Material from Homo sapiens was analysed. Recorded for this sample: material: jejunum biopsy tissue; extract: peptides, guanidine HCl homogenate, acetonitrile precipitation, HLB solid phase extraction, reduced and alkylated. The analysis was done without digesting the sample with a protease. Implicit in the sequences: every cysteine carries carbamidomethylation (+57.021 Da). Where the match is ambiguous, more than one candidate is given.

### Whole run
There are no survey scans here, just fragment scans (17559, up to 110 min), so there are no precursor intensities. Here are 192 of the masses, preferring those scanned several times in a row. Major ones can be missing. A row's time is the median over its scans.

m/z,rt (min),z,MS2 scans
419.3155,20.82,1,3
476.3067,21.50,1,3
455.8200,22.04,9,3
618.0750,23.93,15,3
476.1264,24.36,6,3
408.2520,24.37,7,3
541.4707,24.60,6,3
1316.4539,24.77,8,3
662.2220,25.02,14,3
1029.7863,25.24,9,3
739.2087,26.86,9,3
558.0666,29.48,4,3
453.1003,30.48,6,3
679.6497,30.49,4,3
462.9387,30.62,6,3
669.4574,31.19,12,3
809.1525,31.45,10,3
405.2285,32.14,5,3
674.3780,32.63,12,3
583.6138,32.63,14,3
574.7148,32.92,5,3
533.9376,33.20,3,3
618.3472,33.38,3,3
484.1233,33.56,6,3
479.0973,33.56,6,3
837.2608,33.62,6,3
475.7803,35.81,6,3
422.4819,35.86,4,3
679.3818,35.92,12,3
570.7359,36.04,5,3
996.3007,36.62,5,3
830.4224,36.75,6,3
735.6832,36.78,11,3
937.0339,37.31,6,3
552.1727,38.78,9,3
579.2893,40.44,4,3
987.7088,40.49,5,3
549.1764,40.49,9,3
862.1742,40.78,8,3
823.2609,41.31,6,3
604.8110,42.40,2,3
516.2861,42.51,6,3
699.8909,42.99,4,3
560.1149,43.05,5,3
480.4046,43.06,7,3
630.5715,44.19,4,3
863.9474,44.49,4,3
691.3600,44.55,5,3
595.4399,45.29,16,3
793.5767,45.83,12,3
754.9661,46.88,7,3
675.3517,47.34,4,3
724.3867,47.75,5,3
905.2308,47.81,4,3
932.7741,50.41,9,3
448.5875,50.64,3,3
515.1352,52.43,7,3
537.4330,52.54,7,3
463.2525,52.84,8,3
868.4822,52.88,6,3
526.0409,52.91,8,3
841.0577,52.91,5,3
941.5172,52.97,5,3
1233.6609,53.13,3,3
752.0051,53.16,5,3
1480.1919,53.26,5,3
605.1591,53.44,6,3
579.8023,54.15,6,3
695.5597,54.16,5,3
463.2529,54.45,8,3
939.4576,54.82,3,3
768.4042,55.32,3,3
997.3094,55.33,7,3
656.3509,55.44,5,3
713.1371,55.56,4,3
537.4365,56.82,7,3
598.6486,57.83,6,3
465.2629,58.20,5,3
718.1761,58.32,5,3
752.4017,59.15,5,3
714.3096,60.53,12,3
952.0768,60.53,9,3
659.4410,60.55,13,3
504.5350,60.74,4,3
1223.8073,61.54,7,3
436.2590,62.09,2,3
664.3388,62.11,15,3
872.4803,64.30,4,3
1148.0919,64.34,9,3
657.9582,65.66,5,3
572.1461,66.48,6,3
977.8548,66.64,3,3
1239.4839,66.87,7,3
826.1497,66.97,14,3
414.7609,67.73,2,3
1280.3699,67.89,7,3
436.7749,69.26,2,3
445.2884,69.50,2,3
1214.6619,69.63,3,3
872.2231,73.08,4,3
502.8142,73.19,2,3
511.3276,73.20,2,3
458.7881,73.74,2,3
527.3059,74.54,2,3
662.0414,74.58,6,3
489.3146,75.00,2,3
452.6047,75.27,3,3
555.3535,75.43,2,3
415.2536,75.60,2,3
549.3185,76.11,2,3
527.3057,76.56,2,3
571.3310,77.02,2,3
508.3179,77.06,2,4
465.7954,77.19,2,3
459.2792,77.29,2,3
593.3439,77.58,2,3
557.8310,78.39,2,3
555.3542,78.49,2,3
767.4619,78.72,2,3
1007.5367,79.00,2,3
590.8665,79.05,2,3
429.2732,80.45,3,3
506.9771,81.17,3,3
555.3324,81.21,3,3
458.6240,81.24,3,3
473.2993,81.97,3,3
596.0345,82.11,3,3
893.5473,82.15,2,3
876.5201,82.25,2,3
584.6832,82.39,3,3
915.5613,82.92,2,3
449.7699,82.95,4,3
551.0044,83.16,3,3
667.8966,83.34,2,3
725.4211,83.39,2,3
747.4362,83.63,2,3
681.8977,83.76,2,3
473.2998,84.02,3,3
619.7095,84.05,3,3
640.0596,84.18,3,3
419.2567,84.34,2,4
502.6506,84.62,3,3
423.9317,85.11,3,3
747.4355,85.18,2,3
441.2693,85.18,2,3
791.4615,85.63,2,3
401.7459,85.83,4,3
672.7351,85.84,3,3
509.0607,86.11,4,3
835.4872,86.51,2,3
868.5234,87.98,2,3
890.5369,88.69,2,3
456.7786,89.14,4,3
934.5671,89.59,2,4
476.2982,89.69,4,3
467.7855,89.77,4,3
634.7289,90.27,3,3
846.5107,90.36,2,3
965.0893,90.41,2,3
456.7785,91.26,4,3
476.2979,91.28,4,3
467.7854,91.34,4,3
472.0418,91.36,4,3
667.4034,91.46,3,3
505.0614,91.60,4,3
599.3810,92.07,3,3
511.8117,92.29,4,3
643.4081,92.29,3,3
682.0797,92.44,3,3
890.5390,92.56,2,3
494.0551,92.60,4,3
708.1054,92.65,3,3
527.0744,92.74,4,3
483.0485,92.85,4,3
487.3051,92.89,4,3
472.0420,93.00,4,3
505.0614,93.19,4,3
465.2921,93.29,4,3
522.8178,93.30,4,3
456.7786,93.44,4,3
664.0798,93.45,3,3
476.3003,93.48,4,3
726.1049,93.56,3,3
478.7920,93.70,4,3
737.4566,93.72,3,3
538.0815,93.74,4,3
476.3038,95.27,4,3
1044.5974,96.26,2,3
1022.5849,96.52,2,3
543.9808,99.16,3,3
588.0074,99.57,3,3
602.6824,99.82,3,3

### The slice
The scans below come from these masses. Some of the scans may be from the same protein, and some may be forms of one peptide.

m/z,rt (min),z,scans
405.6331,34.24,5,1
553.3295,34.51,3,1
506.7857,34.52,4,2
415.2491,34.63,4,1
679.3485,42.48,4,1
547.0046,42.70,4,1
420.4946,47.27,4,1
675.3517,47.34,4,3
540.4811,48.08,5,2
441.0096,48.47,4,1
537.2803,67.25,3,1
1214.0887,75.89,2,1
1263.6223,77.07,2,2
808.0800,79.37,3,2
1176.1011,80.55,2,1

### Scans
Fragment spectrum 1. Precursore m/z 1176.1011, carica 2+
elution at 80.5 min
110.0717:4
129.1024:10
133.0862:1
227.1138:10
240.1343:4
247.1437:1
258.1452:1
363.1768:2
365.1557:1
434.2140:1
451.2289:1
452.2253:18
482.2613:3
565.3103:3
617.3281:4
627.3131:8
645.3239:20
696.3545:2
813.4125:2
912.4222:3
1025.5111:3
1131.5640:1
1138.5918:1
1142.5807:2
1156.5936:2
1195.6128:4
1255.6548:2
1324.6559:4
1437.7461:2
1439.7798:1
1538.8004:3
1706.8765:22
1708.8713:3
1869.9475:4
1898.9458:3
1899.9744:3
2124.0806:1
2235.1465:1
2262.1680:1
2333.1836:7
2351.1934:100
Fragment ions: y2 = 227.1138 | y4 = 452.2253 | y5 = 565.3103 | y6 = 696.3545 | y8 = 912.4222 | y9 = 1025.5111 | y10 = 1138.5918 | y11 = 1195.6128 | y12 = 1324.6559 | y13 = 1437.7461 | y14 = 1538.8004 | y16 = 1706.8765 | y17 = 1869.9475 | b4 = 482.2613 | b5 = 645.3239 | b7 = 813.4125 | b10 = 1156.5936 | b13 = 1439.7798 | b17 = 1899.9744 | b20 = 2262.1680 | y4-H2O = 434.2140 | b5-H2O = 627.3131 | a5 = 617.3281 | prec = 2351.1934 | int. EK-H2O = 240.1343 | int. EK = 258.1452 | int. PQH = 363.1768 | H immonium = 110.0717
Top hit: (pyro)-QLEKYPATLEGLLSEMLPQHA
Chance of being right: 0.99

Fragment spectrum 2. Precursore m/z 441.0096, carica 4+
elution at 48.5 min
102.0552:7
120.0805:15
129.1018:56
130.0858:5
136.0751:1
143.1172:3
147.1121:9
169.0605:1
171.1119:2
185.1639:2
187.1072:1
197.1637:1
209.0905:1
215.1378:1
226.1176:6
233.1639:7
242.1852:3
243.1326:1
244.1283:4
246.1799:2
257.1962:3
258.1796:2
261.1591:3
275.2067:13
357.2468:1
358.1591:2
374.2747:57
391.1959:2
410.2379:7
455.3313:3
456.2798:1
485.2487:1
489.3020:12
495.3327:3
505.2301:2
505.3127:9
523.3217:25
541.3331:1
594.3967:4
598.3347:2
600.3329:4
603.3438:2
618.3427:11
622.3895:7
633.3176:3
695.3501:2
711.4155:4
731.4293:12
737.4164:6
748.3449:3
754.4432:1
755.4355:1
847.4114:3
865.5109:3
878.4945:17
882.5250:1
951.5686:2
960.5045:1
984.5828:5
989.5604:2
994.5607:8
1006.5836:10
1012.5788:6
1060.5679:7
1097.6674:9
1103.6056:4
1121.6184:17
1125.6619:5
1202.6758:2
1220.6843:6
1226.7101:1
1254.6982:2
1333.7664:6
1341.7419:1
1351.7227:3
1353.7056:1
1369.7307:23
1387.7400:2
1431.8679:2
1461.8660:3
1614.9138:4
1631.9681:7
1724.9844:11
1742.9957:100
Fragment ions: y1 = 147.1121 | y2 = 275.2067 | y3 = 374.2747 | y4 = 489.3020 | y5 = 618.3427 | y6 = 731.4293 | y7 = 878.4945 | y8 = 1006.5836 | y9 = 1121.6184 | y10 = 1220.6843 | y11 = 1333.7664 | y12 = 1461.8660 | y14 = 1631.9681 | b5 = 541.3331 | b12 = 1387.7400 | b14 = 1614.9138 | y1-H2O = 129.1018 | y1-NH3 = 130.0858 | y2-H2O = 257.1962 | y2-NH3 = 258.1796 | y3-NH3 = 357.2468 | y5-H2O = 600.3329 | y8-NH3 = 989.5604 | y9-H2O = 1103.6056 | y10-H2O = 1202.6758 | b2-H2O = 169.0605 | b4-H2O = 410.2379 | b5-H2O = 523.3217 | b6-H2O = 622.3895 | b7-H2O = 737.4164 | b8-H2O = 865.5109 | b9-H2O = 1012.5788 | b10-H2O = 1125.6619 | b11-H2O = 1254.6982 | b12-H2O = 1369.7307 | a1 = 102.0552 | int. GL-CO = 143.1172 | int. GL = 171.1119 | int. LE-CO = 215.1378 | int. FL-CO = 233.1639 | int. LK = 242.1852 | int. LE = 243.1326 | int. DK = 244.1283 | int. FL = 261.1591 | int. LED = 358.1591 | int. DKF = 391.1959 | int. KLVD = 456.2798 | int. FLED = 505.2301 | F immonium = 120.0805
Top hit: EGLKLVDKFLEDVKK
Chance of being right: 0.99

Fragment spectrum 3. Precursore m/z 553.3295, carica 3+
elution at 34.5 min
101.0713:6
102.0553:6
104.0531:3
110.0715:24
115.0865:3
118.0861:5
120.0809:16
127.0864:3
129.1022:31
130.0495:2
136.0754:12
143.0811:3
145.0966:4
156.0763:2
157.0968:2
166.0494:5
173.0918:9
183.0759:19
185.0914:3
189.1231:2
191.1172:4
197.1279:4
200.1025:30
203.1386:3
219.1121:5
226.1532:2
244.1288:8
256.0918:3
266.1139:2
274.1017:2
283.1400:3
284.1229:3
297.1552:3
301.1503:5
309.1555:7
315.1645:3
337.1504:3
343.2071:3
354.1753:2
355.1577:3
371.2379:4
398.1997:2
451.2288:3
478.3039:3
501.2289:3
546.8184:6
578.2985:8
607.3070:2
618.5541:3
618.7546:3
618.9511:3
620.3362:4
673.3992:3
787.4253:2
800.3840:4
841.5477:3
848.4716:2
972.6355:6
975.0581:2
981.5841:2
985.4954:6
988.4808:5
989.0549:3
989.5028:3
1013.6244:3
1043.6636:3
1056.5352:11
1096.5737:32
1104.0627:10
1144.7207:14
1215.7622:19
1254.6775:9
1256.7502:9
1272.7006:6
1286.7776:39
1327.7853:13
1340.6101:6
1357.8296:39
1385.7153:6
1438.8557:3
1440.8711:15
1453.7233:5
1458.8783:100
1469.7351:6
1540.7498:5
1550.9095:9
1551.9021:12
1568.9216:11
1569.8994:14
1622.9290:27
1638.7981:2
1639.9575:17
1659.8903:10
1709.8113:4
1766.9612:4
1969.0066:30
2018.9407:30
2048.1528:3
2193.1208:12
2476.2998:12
Fragment ions: y2 = 203.1386 | y4 = 478.3039 | y8 = 972.6355 | y9 = 1043.6636 | y10 = 1144.7207 | y11 = 1215.7622 | y13 = 1357.8296 | y14 = 1458.8783 | b2 = 200.1025 | b3 = 301.1503 | y14-H2O = 1440.8711 | y15-H2O = 1568.9216 | y15-NH3 = 1569.8994 | b2-NH3 = 183.0759 | b3-H2O = 283.1400 | b3-NH3 = 284.1229 | b4-H2O = 354.1753 | b4-NH3 = 355.1577 | int. TAA = 244.1288 | int. TAAA = 315.1645 | Q immonium = 101.0713 | F immonium = 120.0809
Top hit: AQTAAATAPRIKKFAI
Chance of being right: 0.99

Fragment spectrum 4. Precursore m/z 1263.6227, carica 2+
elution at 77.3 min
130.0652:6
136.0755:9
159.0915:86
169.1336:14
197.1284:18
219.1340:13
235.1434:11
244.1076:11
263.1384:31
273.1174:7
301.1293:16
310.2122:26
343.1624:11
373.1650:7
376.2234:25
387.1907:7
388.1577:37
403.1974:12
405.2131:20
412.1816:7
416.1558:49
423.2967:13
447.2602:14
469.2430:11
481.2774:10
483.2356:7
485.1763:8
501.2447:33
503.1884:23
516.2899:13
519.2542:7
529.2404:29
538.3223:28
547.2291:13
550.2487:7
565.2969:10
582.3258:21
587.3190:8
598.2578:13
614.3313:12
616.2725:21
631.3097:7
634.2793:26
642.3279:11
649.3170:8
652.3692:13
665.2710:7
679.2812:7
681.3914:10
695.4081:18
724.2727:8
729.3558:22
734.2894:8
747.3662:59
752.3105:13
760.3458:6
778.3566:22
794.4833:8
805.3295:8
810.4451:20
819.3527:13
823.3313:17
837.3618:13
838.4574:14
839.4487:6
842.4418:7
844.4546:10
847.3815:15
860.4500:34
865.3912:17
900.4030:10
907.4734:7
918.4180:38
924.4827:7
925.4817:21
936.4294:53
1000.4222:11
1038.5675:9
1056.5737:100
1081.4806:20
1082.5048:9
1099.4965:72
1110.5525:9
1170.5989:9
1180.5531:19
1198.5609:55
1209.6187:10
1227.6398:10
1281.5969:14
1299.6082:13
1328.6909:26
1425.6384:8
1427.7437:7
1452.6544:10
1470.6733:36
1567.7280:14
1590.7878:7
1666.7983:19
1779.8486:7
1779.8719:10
Fragment ions: y2 = 219.1340 | y3 = 405.2131 | y5 = 519.2542 | y6 = 634.2793 | y7 = 747.3662 | y8 = 860.4500 | y10 = 1056.5737 | y11 = 1170.5989 | y12 = 1227.6398 | y13 = 1328.6909 | y14 = 1427.7437 | b2 = 263.1384 | b3 = 376.2234 | b4 = 447.2602 | b6 = 649.3170 | b7 = 778.3566 | b8 = 865.3912 | b9 = 936.4294 | b10 = 1099.4965 | b11 = 1198.5609 | b12 = 1299.6082 | b14 = 1470.6733 | b15 = 1567.7280 | b16 = 1666.7983 | b17 = 1779.8719 | y5-H2O = 501.2447 | y6-H2O = 616.2725 | y7-H2O = 729.3558 | y8-H2O = 842.4418 | y10-H2O = 1038.5675 | y12-H2O = 1209.6187 | b6-H2O = 631.3097 | b7-H2O = 760.3458 | b8-H2O = 847.3815 | b9-H2O = 918.4180 | b10-H2O = 1081.4806 | b11-H2O = 1180.5531 | b12-H2O = 1281.5969 | b14-H2O = 1452.6544 | a2 = 235.1434 | int. PV-CO = 169.1336 | int. PV = 197.1284 | int. GW = 244.1076 | int. TGN = 273.1174 | int. GGW = 301.1293 | int. PVI = 310.2122 | int. IDGG = 343.1624 | int. GGWS = 388.1577 | int. DGGW = 416.1558 | int. PVII = 423.2967 | int. PVIID = 538.3223 | Y immonium = 136.0755 | W immonium = 159.0915
Top hit: VYLASDESAYVTGNPVIIDGGWSL
Chance of being right: 0.99

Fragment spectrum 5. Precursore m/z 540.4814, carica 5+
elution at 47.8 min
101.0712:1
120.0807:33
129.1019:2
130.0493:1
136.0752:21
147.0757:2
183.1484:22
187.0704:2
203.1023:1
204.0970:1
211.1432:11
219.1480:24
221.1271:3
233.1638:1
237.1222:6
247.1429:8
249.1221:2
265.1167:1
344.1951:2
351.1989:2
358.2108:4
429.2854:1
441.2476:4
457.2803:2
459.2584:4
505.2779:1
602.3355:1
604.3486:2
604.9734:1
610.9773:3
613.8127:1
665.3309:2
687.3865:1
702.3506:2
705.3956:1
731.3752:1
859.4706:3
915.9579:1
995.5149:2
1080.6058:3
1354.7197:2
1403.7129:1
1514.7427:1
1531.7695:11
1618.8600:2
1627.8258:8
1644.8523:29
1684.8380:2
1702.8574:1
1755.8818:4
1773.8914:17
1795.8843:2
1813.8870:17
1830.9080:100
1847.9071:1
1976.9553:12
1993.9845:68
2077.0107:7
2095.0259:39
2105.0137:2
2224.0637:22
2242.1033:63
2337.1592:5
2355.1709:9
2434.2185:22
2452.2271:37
Fragment ions: y1 = 147.0757 | y2 = 204.0970 | y5 = 602.3355 | y6 = 731.3752 | y7 = 859.4706 | y11 = 1403.7129 | y12 = 1531.7695 | y13 = 1644.8523 | y14 = 1773.8914 | y15 = 1830.9080 | y15²⁺ = 915.9579 | y15³⁺ = 610.9773 | y16 = 1993.9845 | y16³⁺ = 665.3309 | y17 = 2095.0259 | y18 = 2242.1033 | y19 = 2355.1709 | y20 = 2452.2271 | b2 = 247.1429 | b3 = 344.1951 | b4 = 457.2803 | b5 = 604.3486 | b6 = 705.3956 | y1-NH3 = 130.0493 | y2-NH3 = 187.0704 | y12-NH3 = 1514.7427 | y13-NH3 = 1627.8258 | y14-H2O = 1755.8818 | y15-NH3 = 1813.8870 | y16-NH3 = 1976.9553 | y17-H2O = 2077.0107 | y18-H2O = 2224.0637 | y19-H2O = 2337.1592 | y20-H2O = 2434.2185 | b6-H2O = 687.3865 | a2 = 219.1480 | a4 = 429.2854 | int. PI-CO = 183.1484 | int. PI = 211.1432 | int. FT-CO = 221.1271 | int. TY-CO = 237.1222 | int. FT = 249.1221 | int. TY = 265.1167 | int. PIF = 358.2108 | int. PIFT = 459.2584 | Q immonium = 101.0712 | F immonium = 120.0807 | Y immonium = 136.0752
Top hit: FVPIFTYGELQRMQEKERNKGQ
Chance of being right: 0.99

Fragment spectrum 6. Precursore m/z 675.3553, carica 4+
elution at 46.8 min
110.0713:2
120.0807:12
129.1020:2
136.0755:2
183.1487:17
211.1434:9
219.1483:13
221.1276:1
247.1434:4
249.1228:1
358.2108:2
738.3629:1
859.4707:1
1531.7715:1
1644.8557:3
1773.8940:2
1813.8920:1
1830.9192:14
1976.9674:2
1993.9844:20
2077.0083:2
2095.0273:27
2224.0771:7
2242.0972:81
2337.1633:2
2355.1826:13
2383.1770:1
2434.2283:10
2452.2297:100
Same neutral mass as scan 5, in a different charge state. Shared peaks include scan 5's y13, y14, y15, y16, y17, y18, y19 and y20.
Fragment ions: y7 = 859.4707 | y12 = 1531.7715 | y13 = 1644.8557 | y14 = 1773.8940 | y15 = 1830.9192 | y16 = 1993.9844 | y17 = 2095.0273 | y18 = 2242.0972 | y19 = 2355.1826 | y20 = 2452.2297 | b2 = 247.1434 | y15-NH3 = 1813.8920 | y16-NH3 = 1976.9674 | y17-H2O = 2077.0083 | y18-H2O = 2224.0771 | y19-H2O = 2337.1633 | y20-H2O = 2434.2283 | a2 = 219.1483 | int. PI-CO = 183.1487 | int. PI = 211.1434 | int. FT-CO = 221.1276 | int. FT = 249.1228 | int. PIF = 358.2108 | F immonium = 120.0807 | Y immonium = 136.0755
Top hit: FVPIFTYGELQRMQEKERNKGQ
Chance of being right: 0.90

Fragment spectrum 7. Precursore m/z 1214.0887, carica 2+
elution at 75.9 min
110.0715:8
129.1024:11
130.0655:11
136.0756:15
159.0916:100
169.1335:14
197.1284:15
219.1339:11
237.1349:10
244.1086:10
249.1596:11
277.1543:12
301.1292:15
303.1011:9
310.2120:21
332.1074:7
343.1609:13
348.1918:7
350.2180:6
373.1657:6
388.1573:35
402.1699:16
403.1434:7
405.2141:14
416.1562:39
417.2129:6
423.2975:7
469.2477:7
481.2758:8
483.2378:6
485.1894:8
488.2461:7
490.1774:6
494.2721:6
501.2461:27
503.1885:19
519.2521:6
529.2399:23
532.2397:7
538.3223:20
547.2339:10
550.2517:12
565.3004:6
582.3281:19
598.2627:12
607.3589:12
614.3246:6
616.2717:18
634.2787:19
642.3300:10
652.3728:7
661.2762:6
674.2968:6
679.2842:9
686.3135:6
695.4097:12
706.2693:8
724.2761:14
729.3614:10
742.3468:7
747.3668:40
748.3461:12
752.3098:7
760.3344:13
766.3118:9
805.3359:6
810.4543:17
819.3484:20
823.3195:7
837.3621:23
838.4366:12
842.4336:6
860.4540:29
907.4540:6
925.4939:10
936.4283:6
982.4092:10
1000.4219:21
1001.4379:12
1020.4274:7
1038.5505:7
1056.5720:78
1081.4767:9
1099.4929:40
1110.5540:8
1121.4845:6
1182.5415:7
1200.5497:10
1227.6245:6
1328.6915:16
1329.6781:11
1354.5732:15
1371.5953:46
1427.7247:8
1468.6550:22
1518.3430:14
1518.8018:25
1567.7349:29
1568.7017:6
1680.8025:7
Compared with scan 4, this peptide measures about 99.07 Da lighter. Shared peaks include scan 4's y5, y6, y7, y8, y10, y12, y13 and y14. Moved by the same mass: that scan's b3 to 277.1543 (b2 here), b4 to 348.1918 (b3 here), b6 to 550.2517 (b5 here), b7 to 679.2842 (b6 here), b8 to 766.3118 (b7 here).
Fragment ions: y2 = 219.1339 | y3 = 405.2141 | y5 = 519.2521 | y6 = 634.2787 | y7 = 747.3668 | y8 = 860.4540 | y10 = 1056.5720 | y12 = 1227.6245 | y13 = 1328.6915 | y14 = 1427.7247 | b2 = 277.1543 | b3 = 348.1918 | b5 = 550.2517 | b6 = 679.2842 | b7 = 766.3118 | b8 = 837.3621 | b9 = 1000.4219 | b10 = 1099.4929 | b11 = 1200.5497 | b13 = 1371.5953 | b14 = 1468.6550 | b15 = 1567.7349 | b16 = 1680.8025 | y5-H2O = 501.2461 | y6-H2O = 616.2717 | y7-H2O = 729.3614 | y8-H2O = 842.4336 | y10-H2O = 1038.5505 | b4-H2O = 417.2129 | b5-H2O = 532.2397 | b6-H2O = 661.2762 | b8-H2O = 819.3484 | b9-H2O = 982.4092 | b10-H2O = 1081.4767 | b11-H2O = 1182.5415 | b13-NH3 = 1354.5732 | a2 = 249.1596 | int. PV-CO = 169.1335 | int. PV = 197.1284 | int. GW = 244.1086 | int. GGW = 301.1292 | int. PVI = 310.2120 | int. SDE = 332.1074 | int. IDGG = 343.1609 | int. ASDE = 403.1434 | int. DGGW = 416.1562 | int. PVII = 423.2975 | int. PVIID = 538.3223 | Y immonium = 136.0756 | W immonium = 159.0916
Top hit: YLASDESAYVTGNPVIIDGGWSL
Chance of being right: 0.99

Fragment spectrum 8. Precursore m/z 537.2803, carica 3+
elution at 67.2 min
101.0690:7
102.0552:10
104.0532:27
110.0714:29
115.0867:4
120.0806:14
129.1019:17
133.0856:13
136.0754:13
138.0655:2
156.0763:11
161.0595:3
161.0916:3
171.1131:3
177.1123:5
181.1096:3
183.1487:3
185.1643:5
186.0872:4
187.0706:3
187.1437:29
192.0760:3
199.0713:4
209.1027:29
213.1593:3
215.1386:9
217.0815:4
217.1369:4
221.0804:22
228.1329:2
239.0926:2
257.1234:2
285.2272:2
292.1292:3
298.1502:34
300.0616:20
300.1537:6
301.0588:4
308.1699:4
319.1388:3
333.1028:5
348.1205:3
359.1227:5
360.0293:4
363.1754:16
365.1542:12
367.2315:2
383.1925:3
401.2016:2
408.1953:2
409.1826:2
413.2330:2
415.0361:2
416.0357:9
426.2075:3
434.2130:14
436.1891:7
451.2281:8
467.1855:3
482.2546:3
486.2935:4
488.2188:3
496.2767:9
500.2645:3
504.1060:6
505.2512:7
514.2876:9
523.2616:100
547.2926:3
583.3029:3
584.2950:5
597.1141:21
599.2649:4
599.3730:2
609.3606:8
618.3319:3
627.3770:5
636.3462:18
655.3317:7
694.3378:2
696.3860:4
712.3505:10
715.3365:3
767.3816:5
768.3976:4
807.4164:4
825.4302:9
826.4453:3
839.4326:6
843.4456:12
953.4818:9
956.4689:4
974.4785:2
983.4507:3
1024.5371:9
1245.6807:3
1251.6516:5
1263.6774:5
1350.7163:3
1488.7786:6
Fragment ions: y2 = 161.0916 | y3 = 298.1502 | y4 = 426.2075 | y5 = 523.2616 | y6 = 636.3462 | y7 = 767.3816 | y9 = 983.4507 | b2 = 215.1386 | b4 = 401.2016 | b5 = 514.2876 | b6 = 627.3770 | b8 = 843.4456 | b9 = 974.4785 | y4-H2O = 408.1953 | y4-NH3 = 409.1826 | b4-H2O = 383.1925 | b5-H2O = 496.2767 | b6-H2O = 609.3606 | b7-H2O = 696.3860 | b8-H2O = 825.4302 | b9-H2O = 956.4689 | a2 = 187.1437 | a5 = 486.2935 | a6 = 599.3730 | int. GL = 171.1131 | int. HA-CO = 181.1096 | int. EG = 187.0706 | int. SE-H2O = 199.0713 | int. HA = 209.1027 | int. SE = 217.0815 | int. LEG = 300.1537 | int. SEM = 348.1205 | int. PQH = 363.1754 | int. PQHA = 434.2130 | Q immonium = 101.0690 | E immonium = 102.0552 | M immonium = 104.0532 | H immonium = 110.0714
Top hit: TLEGLLSEMLPQHAA
Chance of being right: 0.99

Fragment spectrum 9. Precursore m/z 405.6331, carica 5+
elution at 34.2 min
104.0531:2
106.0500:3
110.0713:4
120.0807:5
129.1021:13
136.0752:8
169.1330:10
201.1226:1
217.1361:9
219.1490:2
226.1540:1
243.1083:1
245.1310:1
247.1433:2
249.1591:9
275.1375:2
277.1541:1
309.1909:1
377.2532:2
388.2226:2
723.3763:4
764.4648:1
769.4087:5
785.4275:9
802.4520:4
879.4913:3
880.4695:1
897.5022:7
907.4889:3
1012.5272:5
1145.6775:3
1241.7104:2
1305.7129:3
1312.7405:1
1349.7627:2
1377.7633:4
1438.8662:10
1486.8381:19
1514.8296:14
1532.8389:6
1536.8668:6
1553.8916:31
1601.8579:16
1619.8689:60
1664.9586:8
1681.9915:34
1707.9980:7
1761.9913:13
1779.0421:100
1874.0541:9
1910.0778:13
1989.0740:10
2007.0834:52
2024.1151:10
Fragment ions: y1 = 106.0500 | y2 = 243.1083 | y6 = 769.4087 | y7 = 897.5022 | y8 = 1012.5272 | y14 = 1619.8689 | b7 = 802.4520 | y7-H2O = 879.4913 | y7-NH3 = 880.4695 | y14-H2O = 1601.8579 | b2-NH3 = 275.1375 | b3-NH3 = 388.2226 | b7-NH3 = 785.4275 | a3 = 377.2532 | prec = 2024.1151 | H immonium = 110.0713 | Y immonium = 136.0752
Top hit: KYIPSRGPLDKWRALHS
Chance of being right: 0.90

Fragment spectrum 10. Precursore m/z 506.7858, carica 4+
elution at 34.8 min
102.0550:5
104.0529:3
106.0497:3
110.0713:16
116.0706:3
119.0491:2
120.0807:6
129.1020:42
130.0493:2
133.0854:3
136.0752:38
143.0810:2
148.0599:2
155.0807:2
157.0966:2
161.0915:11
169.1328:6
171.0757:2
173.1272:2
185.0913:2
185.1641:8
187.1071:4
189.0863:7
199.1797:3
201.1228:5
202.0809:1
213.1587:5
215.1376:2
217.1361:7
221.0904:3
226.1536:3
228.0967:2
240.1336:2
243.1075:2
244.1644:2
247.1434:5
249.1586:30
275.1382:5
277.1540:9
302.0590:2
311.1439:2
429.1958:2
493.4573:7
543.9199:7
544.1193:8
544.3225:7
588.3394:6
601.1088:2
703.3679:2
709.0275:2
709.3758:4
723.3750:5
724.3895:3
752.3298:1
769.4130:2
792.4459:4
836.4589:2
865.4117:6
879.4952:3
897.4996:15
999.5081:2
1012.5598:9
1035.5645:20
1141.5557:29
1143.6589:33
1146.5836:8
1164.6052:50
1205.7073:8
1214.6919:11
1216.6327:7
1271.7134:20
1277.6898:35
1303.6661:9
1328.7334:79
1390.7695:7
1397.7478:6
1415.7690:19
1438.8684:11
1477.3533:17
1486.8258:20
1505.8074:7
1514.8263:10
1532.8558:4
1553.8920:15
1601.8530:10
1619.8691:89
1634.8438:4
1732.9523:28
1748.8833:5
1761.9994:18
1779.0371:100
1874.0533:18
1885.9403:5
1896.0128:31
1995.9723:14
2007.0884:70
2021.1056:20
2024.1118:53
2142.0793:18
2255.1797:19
The same neutral mass as scan 9, at another charge. Recurring here: scan 9's y1, y2, y6, y7 and y14.
Fragment ions: y1 = 106.0497 | y2 = 243.1075 | y6 = 769.4130 | y7 = 897.4996 | y14 = 1619.8691 | y15 = 1732.9523 | y16 = 1896.0128 | y7-H2O = 879.4952 | y14-H2O = 1601.8530 | b2-NH3 = 275.1382 | prec²⁺ = 1012.5598 | prec = 2024.1118 | H immonium = 110.0713 | Y immonium = 136.0752
Top hit: KYIPSRGPLDKWRALHS
Chance of being right: 0.90
Looks chimeric with: YLIKQHNEDILEYKRRNGLE (5+), giving y1 = 148.0599 | b2 = 277.1540 | y8 = 1035.5645 | b9 = 1141.5557 | y9 = 1164.6052 | y10 = 1277.6898 | y11 = 1390.7695 | y12 = 1505.8074 | y13 = 1634.8438 | y14 = 1748.8833 | y15 = 1885.9403 | y18 = 2255.1797

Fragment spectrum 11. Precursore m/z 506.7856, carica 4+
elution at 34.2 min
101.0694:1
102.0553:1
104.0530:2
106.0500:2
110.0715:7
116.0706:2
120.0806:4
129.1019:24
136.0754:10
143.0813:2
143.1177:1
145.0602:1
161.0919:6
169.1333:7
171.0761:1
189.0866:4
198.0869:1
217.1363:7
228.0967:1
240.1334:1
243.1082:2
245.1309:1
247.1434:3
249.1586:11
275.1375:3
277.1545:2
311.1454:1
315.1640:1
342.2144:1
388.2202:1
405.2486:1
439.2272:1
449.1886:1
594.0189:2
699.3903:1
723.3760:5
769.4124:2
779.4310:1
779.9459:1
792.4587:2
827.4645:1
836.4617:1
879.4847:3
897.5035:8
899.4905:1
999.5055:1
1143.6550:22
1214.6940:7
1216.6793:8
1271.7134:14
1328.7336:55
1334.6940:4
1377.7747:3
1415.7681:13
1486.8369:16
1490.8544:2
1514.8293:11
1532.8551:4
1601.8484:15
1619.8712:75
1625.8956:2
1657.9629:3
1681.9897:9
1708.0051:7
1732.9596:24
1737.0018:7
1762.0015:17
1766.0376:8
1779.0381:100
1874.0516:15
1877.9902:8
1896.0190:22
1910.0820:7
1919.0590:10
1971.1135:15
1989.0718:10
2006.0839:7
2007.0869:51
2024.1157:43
The same precursor as scan 10. The peaks in common include that scan's y1, y2, y6, y7, y14, y15 and y16.
Fragment ions: y1 = 106.0500 | y2 = 243.1082 | y6 = 769.4124 | y7 = 897.5035 | y14 = 1619.8712 | y15 = 1732.9596 | y16 = 1896.0190 | b3 = 405.2486 | b16 = 1919.0590 | y7-H2O = 879.4847 | y14-H2O = 1601.8484 | b2-NH3 = 275.1375 | b3-NH3 = 388.2202 | prec = 2024.1157 | H immonium = 110.0715 | Y immonium = 136.0754
Top hit: KYIPSRGPLDKWRALHS
Chance of being right: 0.90

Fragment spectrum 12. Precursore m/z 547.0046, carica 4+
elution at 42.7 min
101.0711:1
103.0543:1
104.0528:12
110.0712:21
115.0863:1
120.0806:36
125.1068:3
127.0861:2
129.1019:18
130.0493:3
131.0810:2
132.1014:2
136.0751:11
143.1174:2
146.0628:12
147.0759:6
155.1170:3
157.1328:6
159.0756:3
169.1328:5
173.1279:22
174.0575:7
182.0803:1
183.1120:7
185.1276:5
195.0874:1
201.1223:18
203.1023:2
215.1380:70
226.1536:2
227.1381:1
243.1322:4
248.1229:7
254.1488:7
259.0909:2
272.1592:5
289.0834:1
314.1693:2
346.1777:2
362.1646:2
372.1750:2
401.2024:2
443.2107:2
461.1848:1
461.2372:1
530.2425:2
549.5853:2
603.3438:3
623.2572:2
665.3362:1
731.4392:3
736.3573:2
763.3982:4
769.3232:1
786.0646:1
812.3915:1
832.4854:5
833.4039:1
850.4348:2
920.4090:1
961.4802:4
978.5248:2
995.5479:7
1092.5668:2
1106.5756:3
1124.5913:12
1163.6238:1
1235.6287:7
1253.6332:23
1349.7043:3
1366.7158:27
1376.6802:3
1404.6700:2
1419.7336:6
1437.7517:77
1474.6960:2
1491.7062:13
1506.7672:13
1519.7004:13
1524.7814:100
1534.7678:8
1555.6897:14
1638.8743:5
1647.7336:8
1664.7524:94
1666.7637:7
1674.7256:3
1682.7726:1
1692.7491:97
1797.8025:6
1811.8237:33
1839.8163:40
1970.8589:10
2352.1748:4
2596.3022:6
Fragment ions: y2 = 215.1380 | y3 = 346.1777 | b1 = 174.0575 | b2 = 289.0834 | b6 = 769.3232 | b13 = 1555.6897 | b14 = 1692.7491 | b15 = 1839.8163 | b15²⁺ = 920.4090 | b16 = 1970.8589 | y14-NH3 = 1664.7524 | b5-H2O = 623.2572 | b14-H2O = 1674.7256 | a1 = 146.0628 | a15 = 1811.8237 | int. GH = 195.0874 | Q immonium = 101.0711 | M immonium = 104.0528 | H immonium = 110.0712 | F immonium = 120.0806
Top hit: (ac)-MDSKHQCVKLNDGHFMPV
Chance of being right: 0.90
Looks chimeric with: LSALEEYTKKLNTQ (3+), giving y1 = 147.0759 | b2 = 201.1223 | y2 = 248.1229 | b3 = 272.1592 | y3 = 362.1646 | y5 = 603.3438 | y6 = 731.4392 | y7 = 832.4854 | y8 = 995.5479 | y9 = 1124.5913 | b10 = 1163.6238 | y10 = 1253.6332 | y11 = 1366.7158 | y12 = 1437.7517 | y13 = 1524.7814

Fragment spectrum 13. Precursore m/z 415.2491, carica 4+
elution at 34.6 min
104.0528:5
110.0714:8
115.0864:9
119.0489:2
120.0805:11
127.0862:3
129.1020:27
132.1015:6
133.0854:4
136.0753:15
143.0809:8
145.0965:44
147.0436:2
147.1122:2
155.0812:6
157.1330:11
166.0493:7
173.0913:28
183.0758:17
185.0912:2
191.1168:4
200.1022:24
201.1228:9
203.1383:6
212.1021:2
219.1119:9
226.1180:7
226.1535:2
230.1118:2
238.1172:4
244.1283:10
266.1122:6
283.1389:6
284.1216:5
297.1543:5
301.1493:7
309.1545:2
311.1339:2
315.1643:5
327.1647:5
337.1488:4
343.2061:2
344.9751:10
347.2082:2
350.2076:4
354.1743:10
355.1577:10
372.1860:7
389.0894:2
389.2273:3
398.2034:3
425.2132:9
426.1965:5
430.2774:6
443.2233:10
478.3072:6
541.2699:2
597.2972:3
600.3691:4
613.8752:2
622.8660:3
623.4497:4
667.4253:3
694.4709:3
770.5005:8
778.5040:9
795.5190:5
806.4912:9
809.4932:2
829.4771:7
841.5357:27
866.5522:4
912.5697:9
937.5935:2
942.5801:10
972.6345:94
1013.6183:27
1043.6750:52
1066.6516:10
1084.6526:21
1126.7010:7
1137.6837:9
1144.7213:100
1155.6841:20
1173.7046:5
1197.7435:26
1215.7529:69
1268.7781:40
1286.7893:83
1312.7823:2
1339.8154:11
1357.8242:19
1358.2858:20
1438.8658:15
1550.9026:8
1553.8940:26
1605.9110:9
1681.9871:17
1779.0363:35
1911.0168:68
The same neutral mass as scan 3, at another charge and at about the same time. The peaks in common include that scan's b2, b3, y2, y8, y9, y10, y11 and y13.
Fragment ions: y1 = 132.1015 | y2 = 203.1383 | y3 = 350.2076 | y8 = 972.6345 | y9 = 1043.6750 | y10 = 1144.7213 | y11 = 1215.7529 | y12 = 1286.7893 | y13 = 1357.8242 | b2 = 200.1022 | b3 = 301.1493 | b4 = 372.1860 | b5 = 443.2233 | y10-H2O = 1126.7010 | y11-H2O = 1197.7435 | y12-H2O = 1268.7781 | y13-H2O = 1339.8154 | b2-NH3 = 183.0758 | b3-H2O = 283.1389 | b3-NH3 = 284.1216 | b4-H2O = 354.1743 | b4-NH3 = 355.1577 | b5-H2O = 425.2132 | b5-NH3 = 426.1965 | b7-H2O = 597.2972 | int. AA-CO = 115.0864 | int. AA = 143.0809 | int. TA-CO = 145.0965 | int. TA-H2O = 155.0812 | int. TA = 173.0913 | int. FA-CO = 191.1168 | int. QT-H2O = 212.1021 | int. FA = 219.1119 | int. TAA-H2O = 226.1180 | int. QT = 230.1118 | int. TAA = 244.1283 | int. TAAA = 315.1643 | int. KFA = 347.2082 | int. PRIKKF = 770.5005 | F immonium = 120.0805
Top hit: AQTAAATAPRIKKFAI
Chance of being right: 0.99

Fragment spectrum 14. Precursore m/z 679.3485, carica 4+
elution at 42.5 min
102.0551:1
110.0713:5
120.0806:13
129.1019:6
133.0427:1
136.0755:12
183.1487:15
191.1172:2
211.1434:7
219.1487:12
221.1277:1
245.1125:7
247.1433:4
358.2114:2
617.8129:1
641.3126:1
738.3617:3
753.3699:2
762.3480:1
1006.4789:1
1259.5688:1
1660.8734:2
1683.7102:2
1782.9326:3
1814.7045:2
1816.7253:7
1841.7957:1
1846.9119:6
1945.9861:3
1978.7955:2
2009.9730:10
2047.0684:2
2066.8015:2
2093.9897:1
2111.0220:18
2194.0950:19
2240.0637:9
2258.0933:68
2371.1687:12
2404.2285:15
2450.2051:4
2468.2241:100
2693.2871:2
Relative to scan 6, this peptide measures about 15.97 Da heavier. The peaks in common include scan 6's b2. Moved by the same mass: scan 6's y15 to 1846.9119, y16 to 2009.9730, y17 to 2111.0220, y18 to 2258.0933, y19 to 2371.1687.
Fragment ions: y15 = 1846.9119 | y16 = 2009.9730 | y17 = 2111.0220 | y18 = 2258.0933 | y18³⁺ = 753.3699 | y19 = 2371.1687 | y20 = 2468.2241 | y20⁴⁺ = 617.8129 | b2 = 247.1433 | y16-CH4SO = 1945.9861 | y17-NH3 = 2093.9897 | y18-CH4SO = 2194.0950 | y18-H2O = 2240.0637 | y20-CH4SO = 2404.2285 | y20-H2O = 2450.2051 | a2 = 219.1487 | int. PI-CO = 183.1487 | int. PI = 211.1434 | int. PIF = 358.2114 | E immonium = 102.0551 | F immonium = 120.0806 | Y immonium = 136.0755
Top hit: FVPIFTYGELQRM(ox)QEKERNKGQ
Chance of being right: 0.90

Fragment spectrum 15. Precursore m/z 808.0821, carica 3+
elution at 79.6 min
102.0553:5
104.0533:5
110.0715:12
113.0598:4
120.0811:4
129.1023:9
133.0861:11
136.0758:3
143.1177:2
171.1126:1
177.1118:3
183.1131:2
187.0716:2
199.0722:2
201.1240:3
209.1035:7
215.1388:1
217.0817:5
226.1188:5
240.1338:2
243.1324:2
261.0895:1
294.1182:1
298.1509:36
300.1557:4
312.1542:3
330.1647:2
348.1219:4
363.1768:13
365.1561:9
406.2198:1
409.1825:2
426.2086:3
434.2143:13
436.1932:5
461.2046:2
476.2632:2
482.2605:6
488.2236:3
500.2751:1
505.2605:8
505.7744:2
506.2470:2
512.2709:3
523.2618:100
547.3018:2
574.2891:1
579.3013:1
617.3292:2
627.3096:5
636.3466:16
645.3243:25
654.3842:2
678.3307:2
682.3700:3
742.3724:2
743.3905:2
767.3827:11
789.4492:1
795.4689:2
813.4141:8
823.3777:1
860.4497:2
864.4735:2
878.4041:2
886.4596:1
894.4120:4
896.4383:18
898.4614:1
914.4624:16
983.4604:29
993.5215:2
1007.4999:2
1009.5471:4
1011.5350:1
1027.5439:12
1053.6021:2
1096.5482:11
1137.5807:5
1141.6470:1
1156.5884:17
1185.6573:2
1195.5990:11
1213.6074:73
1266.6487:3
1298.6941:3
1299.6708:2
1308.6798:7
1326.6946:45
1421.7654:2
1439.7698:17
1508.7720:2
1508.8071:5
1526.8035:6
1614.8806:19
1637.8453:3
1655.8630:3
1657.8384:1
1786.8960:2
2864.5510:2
Compared with scan 1, the neutral mass is about 71.04 Da heavier. Recurring here: that scan's b4, b5, b7, b10 and b13. Shifted by that mass: scan 1's y2 to 298.1509 (y3 here), y4 to 523.2618 (y5 here), y5 to 636.3466 (y6 here), y6 to 767.3827 (y7 here), y8 to 983.4604 (y9 here).
Fragment ions: y3 = 298.1509 | y4 = 426.2086 | y5 = 523.2618 | y6 = 636.3466 | y7 = 767.3827 | y9 = 983.4604 | y10 = 1096.5482 | y12 = 1266.6487 | y14 = 1508.7720 | b4 = 482.2605 | b5 = 645.3243 | b6 = 742.3724 | b7 = 813.4141 | b8 = 914.4624 | b9 = 1027.5439 | b10 = 1156.5884 | b11 = 1213.6074 | b12 = 1326.6946 | b13 = 1439.7698 | b14 = 1526.8035 | b15 = 1655.8630 | b16 = 1786.8960 | y4-NH3 = 409.1825 | b5-H2O = 627.3096 | b6-NH3²⁺ = 363.1768 | b11-H2O = 1195.5990 | b12-H2O = 1308.6798 | b13-H2O = 1421.7654 | b14-H2O = 1508.8071 | b15-H2O = 1637.8453 | a5 = 617.3292 | a12 = 1298.6941 | int. GL-CO = 143.1177 | int. GL = 171.1126 | int. LS-H2O = 183.1131 | int. EG = 187.0716 | int. SE-H2O = 199.0722 | int. LS = 201.1240 | int. HA = 209.1035 | int. TL = 215.1388 | int. SE = 217.0817 | int. PQ = 226.1188 | int. LE = 243.1324 | int. EM = 261.0895 | int. LEG = 300.1557 | int. LSE-H2O = 312.1542 | int. LSE = 330.1647 | int. SEM = 348.1219 | int. PQHA = 434.2143 | int. LSEM = 461.2046 | int. LPQH = 476.2632 | int. PATLE = 512.2709 | E immonium = 102.0553 | M immonium = 104.0533 | H immonium = 110.0715 | Y immonium = 136.0758
Top hit: (pyro)-QLEKYPATLEGLLSEMLPQHAA
Chance of being right: 0.99

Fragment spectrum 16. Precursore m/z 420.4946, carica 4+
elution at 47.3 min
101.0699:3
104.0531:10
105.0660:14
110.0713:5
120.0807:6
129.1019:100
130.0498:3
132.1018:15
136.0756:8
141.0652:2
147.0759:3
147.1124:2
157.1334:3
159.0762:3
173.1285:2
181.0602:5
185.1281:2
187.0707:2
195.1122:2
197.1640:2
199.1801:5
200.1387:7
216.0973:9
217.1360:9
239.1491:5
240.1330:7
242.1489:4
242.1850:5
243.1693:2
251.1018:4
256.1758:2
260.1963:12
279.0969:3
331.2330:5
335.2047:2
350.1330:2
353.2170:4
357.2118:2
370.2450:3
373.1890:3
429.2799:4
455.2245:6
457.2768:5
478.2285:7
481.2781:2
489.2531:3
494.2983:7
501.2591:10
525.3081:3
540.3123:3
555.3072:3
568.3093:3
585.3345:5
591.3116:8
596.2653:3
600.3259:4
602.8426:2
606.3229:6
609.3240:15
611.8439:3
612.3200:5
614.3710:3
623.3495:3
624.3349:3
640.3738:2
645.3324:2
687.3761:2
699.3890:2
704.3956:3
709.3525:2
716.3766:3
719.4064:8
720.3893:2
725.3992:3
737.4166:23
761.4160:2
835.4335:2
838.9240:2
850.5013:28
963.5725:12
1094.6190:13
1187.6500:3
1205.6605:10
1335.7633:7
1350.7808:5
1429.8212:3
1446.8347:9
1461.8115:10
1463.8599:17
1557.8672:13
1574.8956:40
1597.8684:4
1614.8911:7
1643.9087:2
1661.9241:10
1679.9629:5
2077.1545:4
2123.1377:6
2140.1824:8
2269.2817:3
Fragment ions: y1 = 132.1018 | y2 = 260.1963 | y3 = 331.2330 | y4 = 494.2983 | y5 = 609.3240 | y6 = 737.4166 | y7 = 850.5013 | y9 = 1094.6190 | y10²⁺ = 611.8439 | y11 = 1335.7633 | y12 = 1463.8599 | b2 = 216.0973 | b4 = 457.2768 | b5 = 585.3345 | b6 = 716.3766 | y2-H2O = 242.1850 | y2-NH3 = 243.1693 | y5-H2O = 591.3116 | y6-H2O = 719.4064 | y6-NH3 = 720.3893 | y10-NH3 = 1205.6605 | y10-H2O²⁺ = 602.8426 | y12-NH3 = 1446.8347 | y13-NH3 = 1574.8956 | b5-NH3 = 568.3093 | a4 = 429.2799 | int. AK = 200.1387 | int. LQ = 242.1489 | int. DY-CO = 251.1018 | int. DY = 279.0969 | int. DYA = 350.1330 | int. LKD = 357.2118 | int. QKL = 370.2450 | int. LQM = 373.1890 | int. KDYA = 478.2285 | Q immonium = 101.0699 | M immonium = 104.0531 | Y immonium = 136.0756
Top hit: SQKLQMILKDYAKL
Chance of being right: 0.99

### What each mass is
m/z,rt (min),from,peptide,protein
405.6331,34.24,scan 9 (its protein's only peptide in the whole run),KYIPSRGPLDKWRALHS,RPL10 (rests on one peptide)
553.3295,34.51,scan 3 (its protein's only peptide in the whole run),AQTAAATAPRIKKFAI,SDHB (rests on one peptide)
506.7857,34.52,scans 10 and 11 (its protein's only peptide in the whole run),KYIPSRGPLDKWRALHS,RPL10 (rests on one peptide)
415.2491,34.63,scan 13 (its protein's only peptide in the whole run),AQTAAATAPRIKKFAI,SDHB (rests on one peptide)
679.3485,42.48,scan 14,FVPIFTYGELQRM(ox)QEKERNKGQ,MLN
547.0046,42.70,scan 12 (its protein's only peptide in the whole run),(ac)-MDSKHQCVKLNDGHFMPV,AKR1C3 (rests on one peptide)
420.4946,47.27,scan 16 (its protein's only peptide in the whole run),SQKLQMILKDYAKL,HSD17B4 (rests on one peptide)
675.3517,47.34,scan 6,FVPIFTYGELQRMQEKERNKGQ,MLN
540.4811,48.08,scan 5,FVPIFTYGELQRMQEKERNKGQ,MLN
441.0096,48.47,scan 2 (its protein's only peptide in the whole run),EGLKLVDKFLEDVKK,SERPINA1 (rests on one peptide)
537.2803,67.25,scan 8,TLEGLLSEMLPQHAA,MLN
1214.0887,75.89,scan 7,YLASDESAYVTGNPVIIDGGWSL,BDH2
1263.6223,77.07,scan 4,VYLASDESAYVTGNPVIIDGGWSL,BDH2
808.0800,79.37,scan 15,(pyro)-QLEKYPATLEGLLSEMLPQHAA,MLN
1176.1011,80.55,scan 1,(pyro)-QLEKYPATLEGLLSEMLPQHA,MLN

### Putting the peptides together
- Scans 1, 5, 6, 8, 14 and 15: 4 peptides of Promotilin (MLN, P12872). These scans cover residues 26-47 and 93-114 of its 115 residues.
- Scans 4 and 7: 2 peptides of Dehydrogenase/reductase SDR family member 6 (BDH2, Q9BUT1). These scans cover residues 222-245 of its 245 residues.